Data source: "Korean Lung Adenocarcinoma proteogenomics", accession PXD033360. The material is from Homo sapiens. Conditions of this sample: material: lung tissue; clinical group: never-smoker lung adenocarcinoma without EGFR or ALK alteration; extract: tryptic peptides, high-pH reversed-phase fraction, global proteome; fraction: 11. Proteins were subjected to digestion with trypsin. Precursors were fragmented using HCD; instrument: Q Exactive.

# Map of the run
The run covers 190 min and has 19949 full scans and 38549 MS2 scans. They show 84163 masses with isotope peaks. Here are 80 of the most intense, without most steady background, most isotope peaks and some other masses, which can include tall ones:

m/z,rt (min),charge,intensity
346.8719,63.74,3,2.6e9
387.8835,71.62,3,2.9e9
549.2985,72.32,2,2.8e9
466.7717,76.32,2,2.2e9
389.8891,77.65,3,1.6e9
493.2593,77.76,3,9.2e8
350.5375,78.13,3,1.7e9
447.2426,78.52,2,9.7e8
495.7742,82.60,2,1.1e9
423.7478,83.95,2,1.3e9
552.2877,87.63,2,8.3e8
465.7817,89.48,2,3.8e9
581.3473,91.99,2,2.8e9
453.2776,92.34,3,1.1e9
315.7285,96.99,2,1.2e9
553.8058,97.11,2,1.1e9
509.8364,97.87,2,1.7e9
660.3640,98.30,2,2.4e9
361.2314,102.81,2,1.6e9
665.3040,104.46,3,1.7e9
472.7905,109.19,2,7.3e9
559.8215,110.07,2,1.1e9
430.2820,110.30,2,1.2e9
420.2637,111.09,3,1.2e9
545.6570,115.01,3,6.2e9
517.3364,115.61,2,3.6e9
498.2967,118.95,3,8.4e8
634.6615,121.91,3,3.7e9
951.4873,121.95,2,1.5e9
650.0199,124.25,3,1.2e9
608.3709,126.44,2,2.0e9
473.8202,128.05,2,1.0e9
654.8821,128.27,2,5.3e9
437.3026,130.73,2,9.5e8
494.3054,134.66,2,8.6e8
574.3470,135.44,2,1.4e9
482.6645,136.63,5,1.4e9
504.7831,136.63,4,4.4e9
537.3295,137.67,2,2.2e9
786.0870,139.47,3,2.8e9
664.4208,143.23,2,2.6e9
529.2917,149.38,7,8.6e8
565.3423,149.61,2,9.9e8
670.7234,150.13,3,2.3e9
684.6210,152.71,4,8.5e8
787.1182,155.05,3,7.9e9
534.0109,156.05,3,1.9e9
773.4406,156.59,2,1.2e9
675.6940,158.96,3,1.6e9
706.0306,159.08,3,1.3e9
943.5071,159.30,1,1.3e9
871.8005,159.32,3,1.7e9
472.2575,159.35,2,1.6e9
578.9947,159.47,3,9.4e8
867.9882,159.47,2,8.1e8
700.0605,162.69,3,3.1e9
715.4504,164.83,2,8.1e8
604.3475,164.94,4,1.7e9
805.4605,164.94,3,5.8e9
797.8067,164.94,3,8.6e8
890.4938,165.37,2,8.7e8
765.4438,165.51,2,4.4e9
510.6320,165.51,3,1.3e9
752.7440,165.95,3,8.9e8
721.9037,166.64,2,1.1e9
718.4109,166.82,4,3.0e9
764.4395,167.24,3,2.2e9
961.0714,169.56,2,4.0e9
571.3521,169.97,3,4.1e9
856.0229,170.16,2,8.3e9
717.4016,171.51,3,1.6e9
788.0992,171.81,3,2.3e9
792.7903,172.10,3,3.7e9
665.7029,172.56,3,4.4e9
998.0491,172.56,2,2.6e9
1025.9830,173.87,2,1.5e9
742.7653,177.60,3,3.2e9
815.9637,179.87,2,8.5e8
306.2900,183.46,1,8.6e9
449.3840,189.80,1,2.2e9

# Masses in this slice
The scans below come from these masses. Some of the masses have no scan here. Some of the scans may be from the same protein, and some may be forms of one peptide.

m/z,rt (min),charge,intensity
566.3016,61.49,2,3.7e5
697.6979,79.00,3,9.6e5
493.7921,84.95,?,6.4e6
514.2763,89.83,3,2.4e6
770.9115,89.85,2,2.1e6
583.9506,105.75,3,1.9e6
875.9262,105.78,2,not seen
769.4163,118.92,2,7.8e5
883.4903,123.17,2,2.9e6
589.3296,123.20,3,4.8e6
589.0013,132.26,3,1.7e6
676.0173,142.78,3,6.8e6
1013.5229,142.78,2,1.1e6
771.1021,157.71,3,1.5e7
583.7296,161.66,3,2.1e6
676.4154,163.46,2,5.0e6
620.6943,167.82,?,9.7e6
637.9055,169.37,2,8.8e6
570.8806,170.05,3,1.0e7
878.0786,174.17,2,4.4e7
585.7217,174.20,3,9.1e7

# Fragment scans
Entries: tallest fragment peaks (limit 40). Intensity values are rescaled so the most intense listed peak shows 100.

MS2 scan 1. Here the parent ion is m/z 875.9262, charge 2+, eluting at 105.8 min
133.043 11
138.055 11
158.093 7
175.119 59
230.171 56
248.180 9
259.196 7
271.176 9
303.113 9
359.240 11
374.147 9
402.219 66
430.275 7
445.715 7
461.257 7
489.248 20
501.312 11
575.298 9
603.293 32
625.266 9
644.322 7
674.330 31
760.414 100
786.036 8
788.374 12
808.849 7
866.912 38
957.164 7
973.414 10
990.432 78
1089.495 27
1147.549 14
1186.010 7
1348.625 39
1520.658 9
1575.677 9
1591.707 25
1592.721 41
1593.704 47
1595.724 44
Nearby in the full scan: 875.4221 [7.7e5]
Marked peaks: 133.043 = imm C(cam); 158.093 = y1-NH3; 175.119 = y1; 230.171 = tag ion; 259.196 = a1; 271.176 = y2-NH3; 303.113 = internal C[Carbamidomethyl]AA; 359.240 = y3; 374.147 = internal C[Carbamidomethyl]AAA; 402.219 = b2; 430.275 = y4; 461.257 = a3; 489.248 = b3; 501.312 = y5; 575.298 = a4; 603.293 = b4; 644.322 = y6-NH3; 674.330 = b5; 760.414 = y7; 788.374 = b6; 866.912 = precursor-NH3(2+); 973.414 = b8-NH3; 990.432 = b8; 1089.495 = b9; 1147.549 = y11; 1348.625 = y13
Candidates, best first:
1) [TMT6plex]-GDSNANSDVC[Carbamidomethyl]AAALR selected as M+1 (confidence 0.99)
Protein: Proline-, glutamic acid- and leucine-rich protein 1 (PELP1, Q8IZL8)

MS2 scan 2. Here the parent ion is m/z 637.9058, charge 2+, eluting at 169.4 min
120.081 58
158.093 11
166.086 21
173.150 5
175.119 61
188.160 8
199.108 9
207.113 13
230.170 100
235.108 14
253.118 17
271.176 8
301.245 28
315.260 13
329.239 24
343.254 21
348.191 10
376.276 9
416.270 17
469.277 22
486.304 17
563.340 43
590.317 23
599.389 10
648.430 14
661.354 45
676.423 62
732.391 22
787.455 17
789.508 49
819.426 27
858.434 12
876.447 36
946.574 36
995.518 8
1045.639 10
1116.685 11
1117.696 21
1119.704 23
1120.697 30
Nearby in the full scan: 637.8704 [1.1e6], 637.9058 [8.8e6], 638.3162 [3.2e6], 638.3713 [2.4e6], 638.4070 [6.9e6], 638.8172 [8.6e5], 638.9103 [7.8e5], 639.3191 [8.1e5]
Marked peaks: 120.081 = imm F; 158.093 = y1-NH3; 175.119 = y1; 199.108 = internal PT; 207.113 = internal SF-CO; 230.170 = tag ion; 235.108 = internal SF; 271.176 = y2-NH3; 301.245 = a1; 329.239 = b1; 348.191 = internal SFL; 416.270 = b2; 469.277 = y4-NH3; 486.304 = y4; 563.340 = b3; 599.389 = y5; 648.430 = a4; 676.423 = b4; 789.508 = b5; 946.574 = y8
Candidates, best first:
1) [TMT6plex]-VSFLLPTLR (confidence 0.99)
Protein: Leucine-rich repeat and WD repeat-containing protein 1 (LRWD1, Q9UFC0)

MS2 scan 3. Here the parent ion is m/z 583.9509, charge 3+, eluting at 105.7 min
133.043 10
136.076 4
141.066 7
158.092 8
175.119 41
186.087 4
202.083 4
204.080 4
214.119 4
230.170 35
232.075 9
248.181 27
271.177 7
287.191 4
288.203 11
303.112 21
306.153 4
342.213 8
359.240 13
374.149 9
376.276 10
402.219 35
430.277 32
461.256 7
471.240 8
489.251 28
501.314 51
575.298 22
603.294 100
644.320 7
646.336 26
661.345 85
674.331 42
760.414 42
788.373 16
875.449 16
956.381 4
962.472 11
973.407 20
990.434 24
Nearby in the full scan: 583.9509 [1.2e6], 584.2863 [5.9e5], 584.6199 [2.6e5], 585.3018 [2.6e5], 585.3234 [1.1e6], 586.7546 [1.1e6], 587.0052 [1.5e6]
Marked peaks: 133.043 = imm C(cam); 158.092 = y1-NH3; 175.119 = y1; 186.087 = internal NA; 202.083 = internal SN; 204.080 = internal C[Carbamidomethyl]A-CO; 214.119 = internal AAA; 230.170 = tag ion; 232.075 = internal C[Carbamidomethyl]A; 271.177 = y2-NH3; 287.191 = b1; 288.203 = y2; 303.112 = internal C[Carbamidomethyl]AA; 342.213 = y3-NH3; 359.240 = y3; 374.149 = internal C[Carbamidomethyl]AAA; 402.219 = b2; 430.277 = y4; 461.256 = a3; 471.240 = b3-H2O; 489.251 = b3; 501.314 = y5; 575.298 = a4; 603.294 = b4; 644.320 = y6-NH3; 646.336 = a5; 661.345 = y6; 674.331 = b5; 760.414 = y7; 788.373 = b6; 962.472 = y9; 973.407 = b8-NH3; 990.434 = b8
Candidates, best first:
1) [TMT6plex]-GDSNANSDVC[Carbamidomethyl]AAALR (confidence 0.99)
Protein: Proline-, glutamic acid- and leucine-rich protein 1 (PELP1, Q8IZL8)

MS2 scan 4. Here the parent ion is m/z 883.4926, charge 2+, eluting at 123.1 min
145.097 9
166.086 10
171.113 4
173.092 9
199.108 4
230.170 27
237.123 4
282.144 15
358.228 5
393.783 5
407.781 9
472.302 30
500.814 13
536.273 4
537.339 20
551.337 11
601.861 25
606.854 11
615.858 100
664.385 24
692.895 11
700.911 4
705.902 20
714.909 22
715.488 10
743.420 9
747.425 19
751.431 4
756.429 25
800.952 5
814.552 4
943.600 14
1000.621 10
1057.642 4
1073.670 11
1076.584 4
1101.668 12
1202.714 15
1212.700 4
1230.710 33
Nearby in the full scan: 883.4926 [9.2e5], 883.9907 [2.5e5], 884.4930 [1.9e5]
Marked peaks: 145.097 = internal TA-CO; 166.086 = y1; 171.113 = internal PT-CO; 173.092 = internal TA; 199.108 = internal PT; 230.170 = tag ion; 237.123 = y2; 358.228 = b1; 536.273 = y5; 551.337 = b6(2+); 606.854 = b7-H2O(2+); 615.858 = b7(2+); 664.385 = b8(2+); 705.902 = b9-H2O(2+); 714.909 = b9(2+); 715.488 = b2; 756.429 = b10-H2O(2+); 800.952 = b11(2+); 814.552 = b3; 943.600 = b4; 1000.621 = b5; 1073.670 = a6; 1101.668 = b6; 1202.714 = a7; 1212.700 = b7-H2O; 1230.710 = b7
Candidates, best first:
1) [TMT6plex]-QK[TMT6plex]VEGTEPTTAF (confidence 0.99)
Protein: Nucleolin (NCL, P19338)

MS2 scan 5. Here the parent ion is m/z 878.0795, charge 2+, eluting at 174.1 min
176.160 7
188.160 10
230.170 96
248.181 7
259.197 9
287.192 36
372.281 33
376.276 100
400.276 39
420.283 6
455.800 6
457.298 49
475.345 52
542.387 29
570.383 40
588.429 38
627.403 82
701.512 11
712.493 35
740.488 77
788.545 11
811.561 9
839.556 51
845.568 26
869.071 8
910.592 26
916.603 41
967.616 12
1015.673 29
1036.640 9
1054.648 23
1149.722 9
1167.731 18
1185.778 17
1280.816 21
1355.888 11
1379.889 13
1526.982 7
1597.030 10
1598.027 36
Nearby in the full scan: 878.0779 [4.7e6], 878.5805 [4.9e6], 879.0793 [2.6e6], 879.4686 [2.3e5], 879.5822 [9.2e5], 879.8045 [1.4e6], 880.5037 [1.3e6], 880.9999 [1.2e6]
Marked peaks: 230.170 = tag ion; 259.197 = a1; 287.192 = b1; 372.281 = a2; 376.276 = y1; 400.276 = b2; 457.298 = b3; 475.345 = y2; 542.387 = a4; 570.383 = b4; 588.429 = y3; 627.403 = b5; 701.512 = y4; 712.493 = a6; 740.488 = b6; 788.545 = y5; 811.561 = a7; 839.556 = b7; 845.568 = y6; 869.071 = precursor-H2O(2+); 910.592 = b8; 916.603 = y7; 967.616 = b9; 1015.673 = y8; 1036.640 = b10-H2O; 1054.648 = b10; 1149.722 = b11-H2O; 1167.731 = b11; 1185.778 = y10; 1280.816 = b12; 1355.888 = y12; 1379.889 = b13
Candidates, best first:
1) [TMT6plex]-GLGLGIVAGSLLVK[TMT6plex] (confidence 0.99)
Protein: Mannose-P-dolichol utilization defect 1 protein (MPDU1, O75352)

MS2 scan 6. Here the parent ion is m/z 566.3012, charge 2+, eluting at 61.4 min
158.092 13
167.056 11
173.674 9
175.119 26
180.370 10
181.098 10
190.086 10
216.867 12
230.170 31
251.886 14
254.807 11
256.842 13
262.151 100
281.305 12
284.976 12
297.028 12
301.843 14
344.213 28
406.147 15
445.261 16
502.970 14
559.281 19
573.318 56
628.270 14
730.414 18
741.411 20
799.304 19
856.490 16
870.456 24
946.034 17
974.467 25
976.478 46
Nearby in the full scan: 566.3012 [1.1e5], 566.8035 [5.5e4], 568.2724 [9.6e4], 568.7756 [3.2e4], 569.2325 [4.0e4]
Marked peaks: 158.092 = y1-NH3; 175.119 = y1; 230.170 = tag ion; 262.151 = y2; 344.213 = b1; 445.261 = b2; 559.281 = y5; 573.318 = b3; 741.411 = b5; 870.456 = b6
Candidates, best first:
1) [TMT6plex]-NTQPAESR (confidence 0.85)
2) another sequence or form (confidence 0.15)
Protein: SLAM family member 5 (CD84, Q9UIB8)

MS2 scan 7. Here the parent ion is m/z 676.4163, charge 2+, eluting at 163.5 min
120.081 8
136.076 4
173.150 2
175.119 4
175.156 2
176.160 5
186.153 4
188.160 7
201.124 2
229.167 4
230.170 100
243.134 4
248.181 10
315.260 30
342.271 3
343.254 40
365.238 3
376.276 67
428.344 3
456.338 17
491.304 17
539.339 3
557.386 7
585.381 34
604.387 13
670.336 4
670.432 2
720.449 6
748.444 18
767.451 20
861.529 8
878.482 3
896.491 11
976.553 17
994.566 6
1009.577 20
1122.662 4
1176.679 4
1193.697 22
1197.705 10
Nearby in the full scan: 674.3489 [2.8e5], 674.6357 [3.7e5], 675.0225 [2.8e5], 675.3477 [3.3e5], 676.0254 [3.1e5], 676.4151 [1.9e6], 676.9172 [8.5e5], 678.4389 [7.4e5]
Marked peaks: 136.076 = imm Y; 230.170 = tag ion; 243.134 = internal LE; 315.260 = a1; 343.254 = b1; 376.276 = y1; 428.344 = a2; 456.338 = b2; 491.304 = y2; 557.386 = a3; 585.381 = b3; 604.387 = y3; 720.449 = a4; 748.444 = b4; 767.451 = y4; 861.529 = b5; 878.482 = y5-H2O; 896.491 = y5; 976.553 = b6; 1009.577 = y6
Candidates, best first:
1) [TMT6plex]-ILEYLDK[TMT6plex] (confidence 0.99)
Protein: SCY1-like protein 2 (SCYL2, Q6P3W7)

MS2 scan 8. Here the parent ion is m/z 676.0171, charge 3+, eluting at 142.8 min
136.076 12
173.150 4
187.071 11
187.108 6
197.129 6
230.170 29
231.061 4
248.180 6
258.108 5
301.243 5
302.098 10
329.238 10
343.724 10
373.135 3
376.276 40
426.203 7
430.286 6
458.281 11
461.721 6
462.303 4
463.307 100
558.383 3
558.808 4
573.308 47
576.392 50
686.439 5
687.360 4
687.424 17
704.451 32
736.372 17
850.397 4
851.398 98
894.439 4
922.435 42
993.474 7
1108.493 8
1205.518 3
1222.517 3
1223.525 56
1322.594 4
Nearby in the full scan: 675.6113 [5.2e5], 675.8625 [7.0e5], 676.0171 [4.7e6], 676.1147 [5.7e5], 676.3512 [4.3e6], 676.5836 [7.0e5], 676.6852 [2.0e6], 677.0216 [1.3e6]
Marked peaks: 136.076 = imm Y; 187.071 = internal DA; 230.170 = tag ion; 231.061 = internal DD; 258.108 = internal DAA; 301.243 = a1; 302.098 = internal ADD; 329.238 = b1; 343.724 = y4-H2O(2+); 373.135 = internal DAAD; 376.276 = y1; 430.286 = a2; 458.281 = b2; 463.307 = y2; 558.383 = y3-H2O; 573.308 = b3; 576.392 = y3; 686.439 = y4-H2O; 687.424 = y4-NH3; 704.451 = y4; 736.372 = b4; 851.398 = b5; 894.439 = a6; 922.435 = b6; 993.474 = b7; 1108.493 = b8; 1205.518 = b9-H2O; 1223.525 = b9; 1322.594 = b10
Candidates, best first:
1) [TMT6plex]-VEDYDAADDVQLSK[TMT6plex] (confidence 0.99)
Protein: Basal cell adhesion molecule (BCAM, P50895)

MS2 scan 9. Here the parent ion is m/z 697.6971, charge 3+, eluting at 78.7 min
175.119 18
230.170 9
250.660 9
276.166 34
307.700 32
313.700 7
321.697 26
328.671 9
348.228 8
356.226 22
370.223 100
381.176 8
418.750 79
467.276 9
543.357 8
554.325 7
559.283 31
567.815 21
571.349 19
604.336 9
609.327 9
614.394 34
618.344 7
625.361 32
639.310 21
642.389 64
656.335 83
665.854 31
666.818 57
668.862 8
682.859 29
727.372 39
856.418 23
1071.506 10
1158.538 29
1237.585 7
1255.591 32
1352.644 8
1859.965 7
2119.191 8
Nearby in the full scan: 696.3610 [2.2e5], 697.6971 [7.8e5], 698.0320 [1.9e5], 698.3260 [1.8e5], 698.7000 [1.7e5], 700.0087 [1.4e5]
Marked peaks: 175.119 = y1; 230.170 = tag ion; 250.660 = b2(2+); 276.166 = y2; 321.697 = b4(2+); 328.671 = y6(2+); 370.223 = b5(2+); 381.176 = internal PPGE; 418.750 = b6(2+); 467.276 = b7(2+); 543.357 = a3; 554.325 = b3-NH3; 559.283 = y5; 567.815 = b9(2+); 571.349 = b3; 609.327 = b10-H2O(2+); 614.394 = a4; 618.344 = b10(2+); 625.361 = b4-NH3; 639.310 = y6-NH3; 642.389 = b4; 656.335 = y6; 682.859 = b11(2+); 727.372 = y7; 856.418 = y8; 1071.506 = y10; 1158.538 = y11; 1237.585 = y12-H2O; 1255.591 = y12; 1352.644 = y13
Candidates, best first:
1) [TMT6plex]-RNAAPPPSNTEAPPGETR (confidence 0.99)
Protein: ATP-dependent RNA helicase DDX24 (DDX24, Q9GZR7)

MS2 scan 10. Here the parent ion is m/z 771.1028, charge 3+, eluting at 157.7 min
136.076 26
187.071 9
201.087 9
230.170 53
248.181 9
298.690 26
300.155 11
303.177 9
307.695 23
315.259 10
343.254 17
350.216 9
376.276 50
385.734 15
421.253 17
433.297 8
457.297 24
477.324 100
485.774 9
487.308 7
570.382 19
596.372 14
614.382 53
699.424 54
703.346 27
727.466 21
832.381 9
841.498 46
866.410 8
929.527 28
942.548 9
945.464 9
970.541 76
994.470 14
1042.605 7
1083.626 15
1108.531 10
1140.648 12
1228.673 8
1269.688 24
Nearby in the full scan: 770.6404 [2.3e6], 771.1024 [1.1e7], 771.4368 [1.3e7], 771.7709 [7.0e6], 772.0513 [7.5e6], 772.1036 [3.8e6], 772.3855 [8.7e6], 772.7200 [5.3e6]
Marked peaks: 187.071 = internal GE; 201.087 = internal EA; 230.170 = tag ion; 298.690 = y3-H2O(2+); 300.155 = internal ELG; 307.695 = y3(2+); 315.259 = a1; 343.254 = b1; 376.276 = y1; 457.297 = b2; 477.324 = y2; 570.382 = b3; 596.372 = y3-H2O; 614.382 = y3; 699.424 = b4; 727.466 = y4; 841.498 = b6; 929.527 = y6; 942.548 = a7; 970.541 = b7; 1042.605 = y7; 1083.626 = b8; 1140.648 = b9; 1228.673 = y9; 1269.688 = b10
Candidates, best first:
1) [TMT6plex]-INLEAAELGEISDIHTK[TMT6plex] (confidence 0.99)
Protein: Serine/threonine-protein kinase TBK1 (TBK1, Q9UHD2)

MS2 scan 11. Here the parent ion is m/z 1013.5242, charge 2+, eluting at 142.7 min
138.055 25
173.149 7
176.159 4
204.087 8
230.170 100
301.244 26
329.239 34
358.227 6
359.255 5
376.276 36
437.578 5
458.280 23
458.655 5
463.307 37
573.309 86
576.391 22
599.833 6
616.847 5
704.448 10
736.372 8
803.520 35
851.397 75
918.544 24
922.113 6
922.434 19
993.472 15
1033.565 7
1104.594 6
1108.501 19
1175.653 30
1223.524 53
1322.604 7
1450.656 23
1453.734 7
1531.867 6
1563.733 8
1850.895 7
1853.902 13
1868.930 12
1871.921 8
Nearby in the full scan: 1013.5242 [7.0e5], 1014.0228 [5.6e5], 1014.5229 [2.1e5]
Same neutral mass as scan 8, at another charge and at about the same time. Recurring here: scan 8's b7, b8, b9, b10, y1, y2, y3 and y4.
Marked peaks: 230.170 = tag ion; 301.244 = a1; 329.239 = b1; 376.276 = y1; 458.280 = b2; 463.307 = y2; 573.309 = b3; 576.391 = y3; 704.448 = y4; 736.372 = b4; 803.520 = y5; 851.397 = b5; 918.544 = y6; 922.434 = b6; 993.472 = b7; 1033.565 = y7; 1108.501 = b8; 1175.653 = y9; 1223.524 = b9; 1322.604 = b10; 1450.656 = b11; 1453.734 = y11; 1563.733 = b12
Candidates, best first:
1) [TMT6plex]-VEDYDAADDVQLSK[TMT6plex] (confidence 0.99)
Protein: Basal cell adhesion molecule (BCAM, P50895)

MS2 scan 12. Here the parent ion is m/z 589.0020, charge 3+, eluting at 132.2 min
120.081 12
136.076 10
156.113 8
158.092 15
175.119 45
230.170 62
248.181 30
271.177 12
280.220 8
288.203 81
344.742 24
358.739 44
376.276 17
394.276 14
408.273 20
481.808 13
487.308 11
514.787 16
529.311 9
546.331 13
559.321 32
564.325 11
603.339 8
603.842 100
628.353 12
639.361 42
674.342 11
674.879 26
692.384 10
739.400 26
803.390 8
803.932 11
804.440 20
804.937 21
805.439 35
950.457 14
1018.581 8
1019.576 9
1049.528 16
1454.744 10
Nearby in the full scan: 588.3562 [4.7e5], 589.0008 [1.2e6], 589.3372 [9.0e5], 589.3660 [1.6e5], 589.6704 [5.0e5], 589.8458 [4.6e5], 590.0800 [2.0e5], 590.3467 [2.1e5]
Marked peaks: 120.081 = imm F; 158.092 = y1-NH3; 175.119 = y1; 230.170 = tag ion; 271.177 = y2-NH3; 288.203 = y2; 358.739 = b2(2+); 408.273 = b3(2+); 481.808 = b4(2+); 546.331 = b5(2+); 559.321 = y5; 603.842 = b6(2+); 639.361 = b7(2+); 674.342 = y6; 674.879 = b8(2+); 739.400 = b9(2+); 803.390 = y7; 950.457 = y8; 1049.528 = y9
Candidates, best first:
1) [TMT6plex]-K[TMT6plex]EVFEDAAEIR (confidence 0.99)
Protein: Nucleolin (NCL, P19338)

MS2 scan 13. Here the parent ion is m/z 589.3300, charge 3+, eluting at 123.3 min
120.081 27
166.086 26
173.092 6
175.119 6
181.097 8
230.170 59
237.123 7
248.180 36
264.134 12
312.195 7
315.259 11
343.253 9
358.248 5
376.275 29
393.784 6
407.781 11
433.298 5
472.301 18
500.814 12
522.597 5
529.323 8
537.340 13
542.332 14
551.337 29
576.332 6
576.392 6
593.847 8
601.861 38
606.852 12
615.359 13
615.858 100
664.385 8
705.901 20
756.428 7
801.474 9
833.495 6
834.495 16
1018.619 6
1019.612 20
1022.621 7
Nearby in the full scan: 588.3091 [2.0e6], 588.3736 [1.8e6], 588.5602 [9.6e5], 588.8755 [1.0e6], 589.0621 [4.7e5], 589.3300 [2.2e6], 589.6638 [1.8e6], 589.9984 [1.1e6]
Same neutral mass as scan 4, in a different charge state and at about the same time. The peaks in common include scan 4's b6(2+), b7(2+), b8(2+), y1 and y2.
Marked peaks: 120.081 = imm F; 166.086 = y1; 173.092 = internal TA; 230.170 = tag ion; 237.123 = y2; 358.248 = b2(2+); 407.781 = b3(2+); 472.301 = b4(2+); 500.814 = b5(2+); 542.332 = b6-H2O(2+); 551.337 = b6(2+); 606.852 = b7-H2O(2+); 615.858 = b7(2+); 664.385 = b8(2+); 705.901 = b9-H2O(2+); 756.428 = b10-H2O(2+)
Candidates, best first:
1) [TMT6plex]-QK[TMT6plex]VEGTEPTTAF (confidence 0.99)
Protein: Nucleolin (NCL, P19338)

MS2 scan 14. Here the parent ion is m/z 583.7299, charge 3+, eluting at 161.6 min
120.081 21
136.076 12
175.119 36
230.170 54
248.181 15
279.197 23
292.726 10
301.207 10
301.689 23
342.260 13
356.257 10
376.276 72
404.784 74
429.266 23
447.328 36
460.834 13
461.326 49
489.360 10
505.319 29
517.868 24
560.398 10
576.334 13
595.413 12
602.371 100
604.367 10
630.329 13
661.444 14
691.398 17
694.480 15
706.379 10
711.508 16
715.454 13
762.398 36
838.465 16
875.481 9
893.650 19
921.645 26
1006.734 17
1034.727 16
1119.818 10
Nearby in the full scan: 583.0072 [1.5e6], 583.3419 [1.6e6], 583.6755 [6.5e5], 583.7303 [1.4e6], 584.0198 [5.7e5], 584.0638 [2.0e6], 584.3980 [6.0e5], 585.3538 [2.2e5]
Marked peaks: 230.170 = tag ion; 301.689 = y3(2+); 356.257 = b4(2+); 376.276 = y1; 404.784 = b5(2+); 461.326 = b6(2+); 505.319 = y2; 517.868 = b7(2+); 595.413 = b3-NH3; 602.371 = y3; 694.480 = b4-NH3; 711.508 = b4; 715.454 = y4; 893.650 = a6; 921.645 = b6; 1006.734 = a7; 1034.727 = b7
Candidates, best first:
1) [TMT6plex]-RLLVPILLPEK[TMT6plex] (confidence 0.99)
Protein: Mannose-P-dolichol utilization defect 1 protein (MPDU1, O75352)

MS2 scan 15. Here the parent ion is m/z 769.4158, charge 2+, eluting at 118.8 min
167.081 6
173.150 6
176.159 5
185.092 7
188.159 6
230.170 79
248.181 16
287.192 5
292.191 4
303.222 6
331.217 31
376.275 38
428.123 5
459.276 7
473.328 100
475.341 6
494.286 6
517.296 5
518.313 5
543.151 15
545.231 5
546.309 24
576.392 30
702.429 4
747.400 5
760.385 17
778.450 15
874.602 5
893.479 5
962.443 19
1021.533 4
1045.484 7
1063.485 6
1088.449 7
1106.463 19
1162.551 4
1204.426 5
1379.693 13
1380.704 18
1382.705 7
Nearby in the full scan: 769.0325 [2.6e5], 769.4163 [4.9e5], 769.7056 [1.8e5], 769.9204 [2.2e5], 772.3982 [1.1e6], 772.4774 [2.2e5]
Marked peaks: 230.170 = tag ion; 303.222 = a1; 331.217 = b1; 376.275 = y1; 475.341 = y2; 517.296 = b2; 576.392 = y3; 760.385 = b4; 778.450 = y5; 893.479 = y6; 962.443 = b6; 1021.533 = y7; 1045.484 = b7-H2O; 1063.485 = b7; 1162.551 = b8
Candidates, best first:
1) [TMT6plex]-TWQDSDTVK[TMT6plex] (confidence 0.99)
Protein: Torsin-1A-interacting protein 2 (TOR1AIP2, Q8NFQ8)

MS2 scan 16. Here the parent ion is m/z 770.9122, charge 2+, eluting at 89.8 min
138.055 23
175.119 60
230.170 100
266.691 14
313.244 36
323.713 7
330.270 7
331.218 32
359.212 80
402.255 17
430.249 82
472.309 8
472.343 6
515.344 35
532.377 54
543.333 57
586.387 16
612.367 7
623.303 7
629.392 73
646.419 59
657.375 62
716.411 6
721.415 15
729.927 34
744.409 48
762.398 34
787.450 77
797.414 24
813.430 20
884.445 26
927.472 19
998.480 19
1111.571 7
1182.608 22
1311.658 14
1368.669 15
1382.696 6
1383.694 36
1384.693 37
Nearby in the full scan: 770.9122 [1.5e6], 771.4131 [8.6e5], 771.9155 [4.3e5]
Marked peaks: 175.119 = y1; 230.170 = tag ion; 331.218 = a1; 359.212 = b1; 402.255 = a2; 430.249 = b2; 472.309 = internal NK[TMT6plex]; 532.377 = y2; 543.333 = b3; 623.303 = internal C[Trioxidation]NK[TMT6plex]; 629.392 = y3-NH3; 646.419 = y3; 657.375 = b4; 716.411 = a5; 744.409 = b5; 762.398 = precursor-NH3(2+); 797.414 = y4; 884.445 = y5; 998.480 = y6; 1111.571 = y7; 1182.608 = y8
Candidates, best first:
1) [TMT6plex]-EALNSC[Trioxidation]NK[TMT6plex]R (confidence 0.90)
Protein: Nucleolin (NCL, P19338)

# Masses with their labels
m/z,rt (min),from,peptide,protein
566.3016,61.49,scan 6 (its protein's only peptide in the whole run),[TMT6plex]-NTQPAESR,CD84 (rests on one peptide)
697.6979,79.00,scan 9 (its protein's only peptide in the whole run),[TMT6plex]-RNAAPPPSNTEAPPGETR,DDX24 (rests on one peptide)
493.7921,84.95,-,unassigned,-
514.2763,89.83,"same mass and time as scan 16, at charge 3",[TMT6plex]-EALNSC[Trioxidation]NK[TMT6plex]R,NCL
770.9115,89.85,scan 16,[TMT6plex]-EALNSC[Trioxidation]NK[TMT6plex]R,NCL
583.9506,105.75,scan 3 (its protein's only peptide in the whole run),[TMT6plex]-GDSNANSDVC[Carbamidomethyl]AAALR,PELP1 (rests on one peptide)
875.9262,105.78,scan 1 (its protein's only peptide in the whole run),[TMT6plex]-GDSNANSDVC[Carbamidomethyl]AAALR selected as M+1,PELP1 (rests on one peptide)
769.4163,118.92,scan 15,[TMT6plex]-TWQDSDTVK[TMT6plex],TOR1AIP2
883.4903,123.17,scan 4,[TMT6plex]-QK[TMT6plex]VEGTEPTTAF,NCL
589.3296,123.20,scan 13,[TMT6plex]-QK[TMT6plex]VEGTEPTTAF,NCL
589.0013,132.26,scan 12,[TMT6plex]-K[TMT6plex]EVFEDAAEIR,NCL
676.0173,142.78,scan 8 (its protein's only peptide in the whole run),[TMT6plex]-VEDYDAADDVQLSK[TMT6plex],BCAM (rests on one peptide)
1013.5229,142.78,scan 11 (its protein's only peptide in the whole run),[TMT6plex]-VEDYDAADDVQLSK[TMT6plex],BCAM (rests on one peptide)
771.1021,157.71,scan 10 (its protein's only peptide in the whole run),[TMT6plex]-INLEAAELGEISDIHTK[TMT6plex],TBK1 (rests on one peptide)
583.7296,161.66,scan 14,[TMT6plex]-RLLVPILLPEK[TMT6plex],MPDU1
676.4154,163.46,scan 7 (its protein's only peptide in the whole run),[TMT6plex]-ILEYLDK[TMT6plex],SCYL2 (rests on one peptide)
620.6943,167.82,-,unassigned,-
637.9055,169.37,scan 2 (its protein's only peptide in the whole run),[TMT6plex]-VSFLLPTLR,LRWD1 (rests on one peptide)
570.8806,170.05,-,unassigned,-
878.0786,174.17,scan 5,[TMT6plex]-GLGLGIVAGSLLVK[TMT6plex],MPDU1
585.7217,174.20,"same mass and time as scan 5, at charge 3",[TMT6plex]-GLGLGIVAGSLLVK[TMT6plex],MPDU1

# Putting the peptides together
- Scans 4, 12, 13 and 16: 3 peptides of Nucleolin (NCL, P19338). These scans cover residues 296-307, 410-420 and 538-546 of its 710 residues.
- Scans 5 and 14: 2 peptides of Mannose-P-dolichol utilization defect 1 protein (MPDU1, O75352). These scans cover residues 11-21 and 45-58 of its 247 residues.